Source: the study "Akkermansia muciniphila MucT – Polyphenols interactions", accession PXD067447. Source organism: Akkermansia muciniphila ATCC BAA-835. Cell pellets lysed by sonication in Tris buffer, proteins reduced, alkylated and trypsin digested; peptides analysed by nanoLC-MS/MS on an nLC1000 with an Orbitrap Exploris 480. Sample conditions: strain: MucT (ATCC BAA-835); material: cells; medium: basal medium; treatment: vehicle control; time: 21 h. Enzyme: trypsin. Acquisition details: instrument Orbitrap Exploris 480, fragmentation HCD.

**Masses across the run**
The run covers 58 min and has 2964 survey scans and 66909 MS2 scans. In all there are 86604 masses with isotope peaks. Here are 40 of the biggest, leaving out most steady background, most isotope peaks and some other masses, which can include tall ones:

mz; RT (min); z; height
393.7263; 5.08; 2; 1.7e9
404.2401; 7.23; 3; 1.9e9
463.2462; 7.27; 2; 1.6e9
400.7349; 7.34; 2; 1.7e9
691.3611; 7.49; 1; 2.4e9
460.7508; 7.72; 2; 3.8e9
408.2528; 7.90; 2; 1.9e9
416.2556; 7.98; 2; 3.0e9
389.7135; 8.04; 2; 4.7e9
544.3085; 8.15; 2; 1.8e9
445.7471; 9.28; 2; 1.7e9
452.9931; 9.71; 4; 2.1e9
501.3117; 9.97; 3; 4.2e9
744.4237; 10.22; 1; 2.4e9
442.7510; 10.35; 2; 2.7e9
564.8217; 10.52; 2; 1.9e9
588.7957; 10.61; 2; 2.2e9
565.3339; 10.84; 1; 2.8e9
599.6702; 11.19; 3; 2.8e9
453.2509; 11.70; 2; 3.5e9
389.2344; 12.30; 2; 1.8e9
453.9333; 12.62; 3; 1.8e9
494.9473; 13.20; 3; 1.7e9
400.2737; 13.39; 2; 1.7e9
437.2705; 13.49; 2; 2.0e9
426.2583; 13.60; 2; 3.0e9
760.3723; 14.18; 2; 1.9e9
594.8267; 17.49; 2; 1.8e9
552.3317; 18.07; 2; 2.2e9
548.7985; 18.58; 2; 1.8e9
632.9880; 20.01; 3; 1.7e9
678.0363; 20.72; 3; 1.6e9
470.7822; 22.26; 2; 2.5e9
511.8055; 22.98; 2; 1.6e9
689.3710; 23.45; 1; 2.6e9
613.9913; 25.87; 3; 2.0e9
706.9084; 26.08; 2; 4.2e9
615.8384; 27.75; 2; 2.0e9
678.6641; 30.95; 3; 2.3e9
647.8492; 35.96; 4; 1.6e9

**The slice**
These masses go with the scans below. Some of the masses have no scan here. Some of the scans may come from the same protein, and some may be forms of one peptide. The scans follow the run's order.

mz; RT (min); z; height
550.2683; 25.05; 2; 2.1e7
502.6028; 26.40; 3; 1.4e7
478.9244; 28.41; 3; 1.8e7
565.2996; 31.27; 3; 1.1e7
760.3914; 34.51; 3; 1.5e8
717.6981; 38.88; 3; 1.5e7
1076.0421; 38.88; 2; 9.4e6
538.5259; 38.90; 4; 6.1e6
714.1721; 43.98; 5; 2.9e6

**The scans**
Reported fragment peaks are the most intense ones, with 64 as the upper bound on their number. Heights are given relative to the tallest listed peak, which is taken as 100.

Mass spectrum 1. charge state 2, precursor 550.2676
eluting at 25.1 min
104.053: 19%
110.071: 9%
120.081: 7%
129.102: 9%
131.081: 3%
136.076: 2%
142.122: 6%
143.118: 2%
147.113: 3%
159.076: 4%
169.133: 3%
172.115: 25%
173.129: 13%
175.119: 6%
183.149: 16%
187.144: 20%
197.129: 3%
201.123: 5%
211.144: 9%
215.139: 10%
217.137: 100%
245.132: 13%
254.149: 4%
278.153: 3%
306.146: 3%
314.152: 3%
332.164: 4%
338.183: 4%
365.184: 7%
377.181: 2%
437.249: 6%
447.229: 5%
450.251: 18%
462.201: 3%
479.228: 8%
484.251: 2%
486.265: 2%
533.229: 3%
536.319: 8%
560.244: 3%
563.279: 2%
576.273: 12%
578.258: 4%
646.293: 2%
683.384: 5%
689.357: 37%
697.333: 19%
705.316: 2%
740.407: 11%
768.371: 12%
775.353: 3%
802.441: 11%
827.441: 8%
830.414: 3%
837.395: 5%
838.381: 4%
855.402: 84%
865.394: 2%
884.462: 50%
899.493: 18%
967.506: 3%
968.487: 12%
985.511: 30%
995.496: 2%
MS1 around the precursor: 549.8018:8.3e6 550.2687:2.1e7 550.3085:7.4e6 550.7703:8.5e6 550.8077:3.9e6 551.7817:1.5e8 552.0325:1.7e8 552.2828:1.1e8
Annotated peaks: 147.113 (y1 +K); 278.153 (y2 +M); 365.184 (y3 +S); 479.228 (y4 +N); 697.333 (y6 +FA); 768.371 (y7 +A); 855.402 (y8 +S); 968.487 (y9 +I); 245.132 (b2 +MI); 332.164 (b3 +S); 129.102 (y1-H2O); 462.201 (y4-NH3); 837.395 (y8-H2O); 838.381 (y8-NH3); 314.152 (b3-H2O); 217.137 (a2); 131.081 (internal SA-CO); 159.076 (internal SA); 173.129 (internal IS-CO); 201.123 (internal IS); 306.146 (internal SAF); 377.181 (internal SAFA); 104.053 (imm. M); 120.081 (imm. F)
Peptide: MISAFANSMK
Match probability: 0.99
Protein: Protein translocase subunit SecY (secY, B2UQN0)
Probable co-eluting peptide: ITGSGFVVYR (2+, m/z 549.80): 175.119 (y1); 215.139 (b2); 338.183 (y2); 437.249 (y3); 536.319 (y4); 563.279 (b6); 683.384 (y5); 740.407 (y6); 827.441 (y7); 884.462 (y8); 985.511 (y9)

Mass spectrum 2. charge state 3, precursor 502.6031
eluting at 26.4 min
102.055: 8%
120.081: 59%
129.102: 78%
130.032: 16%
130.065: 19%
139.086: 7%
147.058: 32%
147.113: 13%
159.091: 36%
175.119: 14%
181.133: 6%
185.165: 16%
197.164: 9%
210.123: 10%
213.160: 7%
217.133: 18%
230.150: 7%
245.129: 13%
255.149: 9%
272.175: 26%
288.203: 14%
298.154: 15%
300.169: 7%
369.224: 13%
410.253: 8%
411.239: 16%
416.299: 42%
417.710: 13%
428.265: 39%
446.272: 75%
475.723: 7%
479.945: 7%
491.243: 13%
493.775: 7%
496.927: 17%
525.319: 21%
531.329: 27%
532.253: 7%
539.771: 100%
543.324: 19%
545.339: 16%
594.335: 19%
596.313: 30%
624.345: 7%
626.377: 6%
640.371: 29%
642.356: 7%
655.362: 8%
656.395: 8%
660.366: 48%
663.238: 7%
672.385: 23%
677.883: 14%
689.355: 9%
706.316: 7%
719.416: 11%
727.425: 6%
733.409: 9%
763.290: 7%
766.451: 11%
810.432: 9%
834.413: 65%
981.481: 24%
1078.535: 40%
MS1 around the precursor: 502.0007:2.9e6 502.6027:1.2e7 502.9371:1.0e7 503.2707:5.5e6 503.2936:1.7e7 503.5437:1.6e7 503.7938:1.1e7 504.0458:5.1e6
Annotated peaks: 147.113 (y1 +K); 416.299 (y3 +LR); 531.329 (y4 +D); 660.366 (y5 +E); 834.413 (y6 +C[Propionamide]); 417.710 (y6++); 981.481 (y7 +F); 491.243 (y7++); 1078.535 (y8 +P); 539.771 (y8++); 596.313 (y9++ +L); 689.355 (y10++ +W); 428.265 (b3 +KWL); 525.319 (b4 +P); 672.385 (b5 +F); 129.102 (y1-H2O); 642.356 (y5-H2O); 298.154 (b2-NH3); 410.253 (b3-H2O); 411.239 (b3-NH3); 655.362 (b5-NH3); 496.927 (precursor-NH3+++); 217.133 (internal PF-CO); 245.129 (internal PF); 272.175 (internal WL-CO); 300.169 (internal WL); 102.055 (imm. E); 120.081 (imm. F); 159.091 (imm. W)
Peptide: KWLPFC[Propionamide]EDLRK
Match probability: 0.55
Other possibilities: KWLPFC[Propionamide]EDIRK (0.30)
I/L variants: identical fragment masses.
Protein: Uncharacterized protein (Amuc_1219, B2URF9)

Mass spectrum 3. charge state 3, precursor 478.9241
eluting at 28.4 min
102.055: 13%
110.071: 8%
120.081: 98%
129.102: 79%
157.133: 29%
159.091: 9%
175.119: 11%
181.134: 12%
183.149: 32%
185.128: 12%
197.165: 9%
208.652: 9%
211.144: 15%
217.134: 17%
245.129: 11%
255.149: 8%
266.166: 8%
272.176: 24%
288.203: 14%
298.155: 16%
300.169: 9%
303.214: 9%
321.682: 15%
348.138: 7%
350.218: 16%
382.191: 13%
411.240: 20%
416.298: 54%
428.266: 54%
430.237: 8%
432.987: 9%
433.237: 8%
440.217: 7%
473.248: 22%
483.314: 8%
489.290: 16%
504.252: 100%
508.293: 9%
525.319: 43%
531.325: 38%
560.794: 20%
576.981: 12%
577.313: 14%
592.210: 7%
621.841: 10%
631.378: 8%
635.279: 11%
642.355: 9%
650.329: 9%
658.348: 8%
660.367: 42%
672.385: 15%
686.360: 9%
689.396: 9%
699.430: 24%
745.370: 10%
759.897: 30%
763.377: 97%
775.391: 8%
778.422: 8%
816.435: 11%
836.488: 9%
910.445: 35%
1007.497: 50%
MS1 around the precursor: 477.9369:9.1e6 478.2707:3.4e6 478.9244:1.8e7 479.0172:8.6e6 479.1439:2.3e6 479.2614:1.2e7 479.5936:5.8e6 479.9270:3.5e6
Annotated peaks: 303.214 (y2 +RK); 416.298 (y3 +L); 208.652 (y3++); 531.325 (y4 +D); 266.166 (y4++); 660.367 (y5 +E); 763.377 (y6 +C); 382.191 (y6++); 910.445 (y7 +F); 1007.497 (y8 +P); 504.252 (y8++); 560.794 (y9++ +L); 428.266 (b3 +KWL); 525.319 (b4 +P); 672.385 (b5 +F); 775.391 (b6 +C); 129.102 (y1-H2O); 642.355 (y5-H2O); 321.682 (y5-H2O++); 745.370 (y6-H2O); 298.155 (b2-NH3); 411.240 (b3-NH3); 508.293 (b4-NH3); 473.248 (precursor-NH3+++); 183.149 (internal LP-CO); 211.144 (internal LP); 217.134 (internal PF-CO); 245.129 (internal PF); 272.176 (internal WL-CO); 300.169 (internal WL); 348.138 (internal PFC); 592.210 (internal PFCED); 102.055 (imm. E); 120.081 (imm. F); 159.091 (imm. W)
Peptide: KWLPFCEDLRK
Match probability: 0.85
Other possibilities: KWLPFCEDIRK (0.15)
I/L variants: identical fragment masses.
Protein: Uncharacterized protein (Amuc_1219, B2URF9)

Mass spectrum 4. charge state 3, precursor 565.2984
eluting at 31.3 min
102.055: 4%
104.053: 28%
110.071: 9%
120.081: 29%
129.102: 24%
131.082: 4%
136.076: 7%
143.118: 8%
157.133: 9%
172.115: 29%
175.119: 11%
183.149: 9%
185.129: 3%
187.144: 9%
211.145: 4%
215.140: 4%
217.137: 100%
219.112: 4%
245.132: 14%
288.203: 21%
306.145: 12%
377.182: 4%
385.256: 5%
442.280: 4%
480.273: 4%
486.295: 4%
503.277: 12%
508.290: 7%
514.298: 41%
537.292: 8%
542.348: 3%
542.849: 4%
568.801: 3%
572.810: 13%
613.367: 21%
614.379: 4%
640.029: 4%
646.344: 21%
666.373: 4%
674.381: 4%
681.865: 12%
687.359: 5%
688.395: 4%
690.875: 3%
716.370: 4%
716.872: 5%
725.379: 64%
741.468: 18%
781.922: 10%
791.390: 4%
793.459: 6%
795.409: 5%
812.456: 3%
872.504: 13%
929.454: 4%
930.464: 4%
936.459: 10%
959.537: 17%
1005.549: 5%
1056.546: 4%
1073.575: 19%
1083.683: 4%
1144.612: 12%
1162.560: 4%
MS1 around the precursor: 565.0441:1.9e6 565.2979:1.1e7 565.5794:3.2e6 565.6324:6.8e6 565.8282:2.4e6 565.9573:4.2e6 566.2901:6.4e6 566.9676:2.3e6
Compared with scan 1, the neutral mass is about 594.35 Da heavier. Recurring here: that scan's b2. Moved by the same mass: that scan's y1 to 741.468 (y6 here), y2 to 872.504 (y7 here), y3 to 959.537 (y8 here), y4 to 1073.575 (y9 here).
Annotated peaks: 175.119 (y1 +R); 288.203 (y2 +L); 514.298 (y4 +PE); 613.367 (y5 +V); 741.468 (y6 +K); 872.504 (y7 +M); 959.537 (y8 +S); 480.273 (y8++); 1073.575 (y9 +N); 537.292 (y9++); 1144.612 (y10 +A); 572.810 (y10++); 646.344 (y11++ +F); 681.865 (y12++ +A); 725.379 (y13++ +S); 781.922 (y14++ +I); 245.132 (b2 +MI); 1056.546 (y9-NH3); 716.370 (y13-H2O++); 716.872 (y13-NH3++); 217.137 (a2); 219.112 (internal AF); 306.145 (internal SAF); 377.182 (internal SAFA); 102.055 (imm. E); 104.053 (imm. M); 120.081 (imm. F)
Peptide: MISAFANSMKVPELR
Match probability: 0.99
Protein: Protein translocase subunit SecY (secY, B2UQN0)
Probable co-eluting peptide: GSRPM[Oxidation]VFFANMGPLR (3+, m/z 565.96): 385.256 (y3); 442.280 (y4); 687.359 (y6); 791.390 (b7)

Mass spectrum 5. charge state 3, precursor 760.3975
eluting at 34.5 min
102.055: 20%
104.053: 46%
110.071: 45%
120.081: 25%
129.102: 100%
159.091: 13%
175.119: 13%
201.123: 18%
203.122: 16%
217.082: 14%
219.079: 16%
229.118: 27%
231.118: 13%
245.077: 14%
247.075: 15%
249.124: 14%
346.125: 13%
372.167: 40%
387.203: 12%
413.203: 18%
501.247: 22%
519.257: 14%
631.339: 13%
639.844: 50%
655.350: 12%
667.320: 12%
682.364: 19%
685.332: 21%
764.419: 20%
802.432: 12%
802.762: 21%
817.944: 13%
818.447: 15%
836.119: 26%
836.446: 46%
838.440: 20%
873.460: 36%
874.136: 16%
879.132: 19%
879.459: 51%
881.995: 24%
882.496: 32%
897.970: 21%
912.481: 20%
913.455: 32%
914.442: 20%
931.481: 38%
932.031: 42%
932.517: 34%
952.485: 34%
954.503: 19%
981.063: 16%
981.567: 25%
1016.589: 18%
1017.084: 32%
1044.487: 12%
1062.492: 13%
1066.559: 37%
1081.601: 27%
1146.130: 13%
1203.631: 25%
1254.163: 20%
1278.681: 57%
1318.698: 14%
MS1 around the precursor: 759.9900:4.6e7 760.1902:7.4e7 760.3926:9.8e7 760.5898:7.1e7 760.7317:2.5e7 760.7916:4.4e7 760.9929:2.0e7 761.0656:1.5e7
Annotated peaks: 1066.559 (y9); 1203.631 (y10 +H); 897.970 (y15++); 954.503 (y16++ +I); 682.364 (y17+++ +H); 372.167 (b3 +SFH); 129.102 (y1-H2O); 952.485 (y8-NH3); 102.055 (imm. E); 104.053 (imm. M); 110.071 (imm. H); 120.081 (imm. F)
Peptide: SFHIMLTVFHPETLYGMKK
Match probability: 0.60
Protein: Uncharacterized protein (Amuc_1219, B2URF9), if the peptide is right
Probable co-eluting peptide: EFKNPSLDMVETDEEAVVKDLKPTKNGQTYTIR (5+, m/z 759.99): 175.119 (y1); 519.257 (b4); 838.440 (y7); 1062.492 (b9); 1278.681 (y11)

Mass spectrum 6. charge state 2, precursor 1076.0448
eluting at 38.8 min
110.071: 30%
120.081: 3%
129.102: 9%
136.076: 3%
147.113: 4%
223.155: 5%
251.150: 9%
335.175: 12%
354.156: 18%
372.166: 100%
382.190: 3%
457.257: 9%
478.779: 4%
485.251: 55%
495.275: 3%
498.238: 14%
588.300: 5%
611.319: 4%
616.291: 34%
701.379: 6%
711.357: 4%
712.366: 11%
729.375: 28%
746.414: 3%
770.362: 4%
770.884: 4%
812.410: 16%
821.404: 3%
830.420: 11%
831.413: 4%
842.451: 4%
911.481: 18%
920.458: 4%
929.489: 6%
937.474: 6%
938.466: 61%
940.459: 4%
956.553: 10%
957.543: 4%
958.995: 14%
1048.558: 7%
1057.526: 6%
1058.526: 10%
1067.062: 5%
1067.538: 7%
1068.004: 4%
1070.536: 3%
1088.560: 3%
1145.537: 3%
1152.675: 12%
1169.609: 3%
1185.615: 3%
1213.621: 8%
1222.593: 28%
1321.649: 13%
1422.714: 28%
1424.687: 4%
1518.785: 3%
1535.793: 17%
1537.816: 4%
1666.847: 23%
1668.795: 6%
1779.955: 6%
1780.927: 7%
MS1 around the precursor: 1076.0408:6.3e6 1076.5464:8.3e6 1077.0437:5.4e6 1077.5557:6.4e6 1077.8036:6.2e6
Annotated peaks: 147.113 (y1 +K); 335.175 (y3 +GM); 498.238 (y4 +Y); 611.319 (y5 +L); 712.366 (y6 +T); 938.466 (y8 +PE); 1222.593 (y10 +FH); 1321.649 (y11 +V); 1422.714 (y12 +T); 1535.793 (y13 +L); 1666.847 (y14 +M); 958.995 (y16++ +HI); 372.166 (b3 +SFH); 485.251 (b4 +I); 616.291 (b5 +M); 729.375 (b6 +L); 830.420 (b7 +T); 929.489 (b8 +V); 1213.621 (b10 +FH); 770.884 (b13++ +PET); 937.474 (b16++ +LYG); 129.102 (y1-H2O); 920.458 (y8-H2O); 1057.526 (y9-H2O); 1518.785 (y13-NH3); 354.156 (b3-H2O); 711.357 (b6-H2O); 812.410 (b7-H2O); 911.481 (b8-H2O); 457.257 (a4); 588.300 (a5); 701.379 (a6); 1067.538 (precursor-NH3++); 223.155 (internal HI-CO); 251.150 (internal HI); 382.190 (internal HIM); 495.275 (internal HIML); 110.071 (imm. H); 120.081 (imm. F); 136.076 (imm. Y)
Peptide: SFHIMLTVFHPETLYGMK
Match probability: 0.99
Protein: Uncharacterized protein (Amuc_1219, B2URF9)

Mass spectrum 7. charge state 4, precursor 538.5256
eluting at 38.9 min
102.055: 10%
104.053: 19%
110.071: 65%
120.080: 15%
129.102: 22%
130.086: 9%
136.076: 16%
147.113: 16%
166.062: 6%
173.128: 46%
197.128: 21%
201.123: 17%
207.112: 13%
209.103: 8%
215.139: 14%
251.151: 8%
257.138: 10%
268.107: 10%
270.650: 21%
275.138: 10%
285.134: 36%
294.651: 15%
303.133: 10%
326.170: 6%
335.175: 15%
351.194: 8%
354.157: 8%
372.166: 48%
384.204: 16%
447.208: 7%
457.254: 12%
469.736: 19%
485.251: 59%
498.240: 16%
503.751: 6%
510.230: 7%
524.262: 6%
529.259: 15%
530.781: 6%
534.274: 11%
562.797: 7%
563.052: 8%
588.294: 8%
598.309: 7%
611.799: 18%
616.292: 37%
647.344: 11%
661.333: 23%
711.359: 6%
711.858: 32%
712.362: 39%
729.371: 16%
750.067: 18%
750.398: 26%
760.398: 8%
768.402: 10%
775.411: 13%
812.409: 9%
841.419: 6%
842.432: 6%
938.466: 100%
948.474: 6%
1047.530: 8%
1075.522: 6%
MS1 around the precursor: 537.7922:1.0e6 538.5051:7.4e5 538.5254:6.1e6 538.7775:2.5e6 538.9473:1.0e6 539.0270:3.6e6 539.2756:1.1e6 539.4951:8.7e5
Same neutral mass as scan 6, in a different charge state and at about the same time. Shared peaks include scan 6's b4, b5, b6, y1, y3, y4, y6 and y8.
Annotated peaks: 147.113 (y1 +K); 335.175 (y3 +GM); 498.240 (y4 +Y); 712.362 (y6 +TL); 841.419 (y7 +E); 938.466 (y8 +P); 469.736 (y8++); 1075.522 (y9 +H); 611.799 (y10++ +F); 661.333 (y11++ +V); 711.858 (y12++ +T); 768.402 (y13++ +L); 372.166 (b3 +SFH); 485.251 (b4 +I); 616.292 (b5 +M); 729.371 (b6 +L); 129.102 (y1-H2O); 130.086 (y1-NH3); 529.259 (y9-H2O++); 354.157 (b3-H2O); 711.359 (b6-H2O); 812.409 (b7-H2O); 598.309 (b10-H2O++); 207.112 (a2); 457.254 (a4); 588.294 (a5); 534.274 (precursor-NH3++++); 173.128 (internal TV-CO); 197.128 (internal LT-H2O); 201.123 (internal TV); 215.139 (internal LT); 251.151 (internal HI); 257.138 (internal FH-CO); 285.134 (internal FH); 384.204 (internal VFH); 102.055 (imm. E); 104.053 (imm. M); 110.071 (imm. H); 120.080 (imm. F); 136.076 (imm. Y)
Peptide: SFHIMLTVFHPETLYGMK
Match probability: 0.99
Protein: Uncharacterized protein (Amuc_1219, B2URF9)

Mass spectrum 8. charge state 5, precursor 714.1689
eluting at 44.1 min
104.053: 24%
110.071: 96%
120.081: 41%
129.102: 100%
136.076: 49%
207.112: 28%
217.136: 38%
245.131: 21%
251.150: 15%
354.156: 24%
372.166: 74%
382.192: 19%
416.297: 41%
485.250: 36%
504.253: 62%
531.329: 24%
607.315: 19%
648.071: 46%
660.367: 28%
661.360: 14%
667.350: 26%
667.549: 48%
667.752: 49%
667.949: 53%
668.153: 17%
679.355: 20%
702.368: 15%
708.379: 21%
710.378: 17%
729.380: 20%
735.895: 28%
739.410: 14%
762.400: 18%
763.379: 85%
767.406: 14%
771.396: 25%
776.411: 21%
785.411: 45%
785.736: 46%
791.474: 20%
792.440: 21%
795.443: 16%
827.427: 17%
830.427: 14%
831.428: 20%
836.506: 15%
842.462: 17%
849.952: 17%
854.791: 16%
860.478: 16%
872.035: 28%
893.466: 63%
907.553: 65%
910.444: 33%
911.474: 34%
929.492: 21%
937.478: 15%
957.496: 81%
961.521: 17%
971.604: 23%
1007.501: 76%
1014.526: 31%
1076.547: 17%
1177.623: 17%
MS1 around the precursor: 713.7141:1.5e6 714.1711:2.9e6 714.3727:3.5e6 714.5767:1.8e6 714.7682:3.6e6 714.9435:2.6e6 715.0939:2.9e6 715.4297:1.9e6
Relative to scan 6, this peptide measures about 1415.73 Da heavier. Recurring here: scan 6's b3, b4, b6, b7, b8 and b16++.
Annotated peaks: 416.297 (y3 +LRK); 531.329 (y4 +D); 660.367 (y5 +E); 763.379 (y6 +C); 382.192 (y6++); 910.444 (y7 +F); 1007.501 (y8 +P); 504.253 (y8++); 957.496 (y15++); 1177.623 (y19++); 785.411 (y19+++); 667.350 (y27^5); 372.166 (b3 +SFH); 485.250 (b4 +I); 729.380 (b6 +ML); 830.427 (b7 +T); 929.492 (b8 +V); 1076.547 (b9 +F); 607.315 (b10++ +H); 827.427 (b14++); 937.478 (b16++ +YG); 129.102 (y1-H2O); 354.156 (b3-H2O); 911.474 (b8-H2O); 207.112 (a2); 217.136 (internal IM-CO); 245.131 (internal IM); 251.150 (internal HI); 104.053 (imm. M); 110.071 (imm. H); 120.081 (imm. F); 136.076 (imm. Y); 667.549 (y27^5 M+1); 667.752 (y27^5 M+2); 667.949 (y27^5 M+3)
Peptide: SFHIMLTVFHPETLYGMKKWLPFCEDLRK
Match probability: 0.99
Protein: Uncharacterized protein (Amuc_1219, B2URF9)

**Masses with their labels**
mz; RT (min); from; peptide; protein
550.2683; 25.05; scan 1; MISAFANSMK; secY
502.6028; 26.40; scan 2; KWLPFC[Propionamide]EDLRK (I or L uncertain); Uncharacterized protein (B2URF9)
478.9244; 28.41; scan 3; KWLPFCEDLRK; Uncharacterized protein (B2URF9)
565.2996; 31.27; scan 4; MISAFANSMKVPELR; secY
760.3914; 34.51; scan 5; SFHIMLTVFHPETLYGMKK (uncertain); Uncharacterized protein (B2URF9), if the peptide is right
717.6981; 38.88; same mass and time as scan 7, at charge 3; SFHIMLTVFHPETLYGMK; Uncharacterized protein (B2URF9)
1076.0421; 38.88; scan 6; SFHIMLTVFHPETLYGMK; Uncharacterized protein (B2URF9)
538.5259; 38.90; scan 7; SFHIMLTVFHPETLYGMK; Uncharacterized protein (B2URF9)
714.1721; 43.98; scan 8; SFHIMLTVFHPETLYGMKKWLPFCEDLRK; Uncharacterized protein (B2URF9)

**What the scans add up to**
- Scans 1 and 4: 2 peptides of Protein translocase subunit SecY (secY, B2UQN0). These scans cover residues 1-15 of its 500 residues.
- Scans 2, 3, 6, 7 and 8: 3 peptides of Uncharacterized protein (Amuc_1219, B2URF9). These scans cover residues 48-76 of its 187 residues. Scan 5 may belong here too.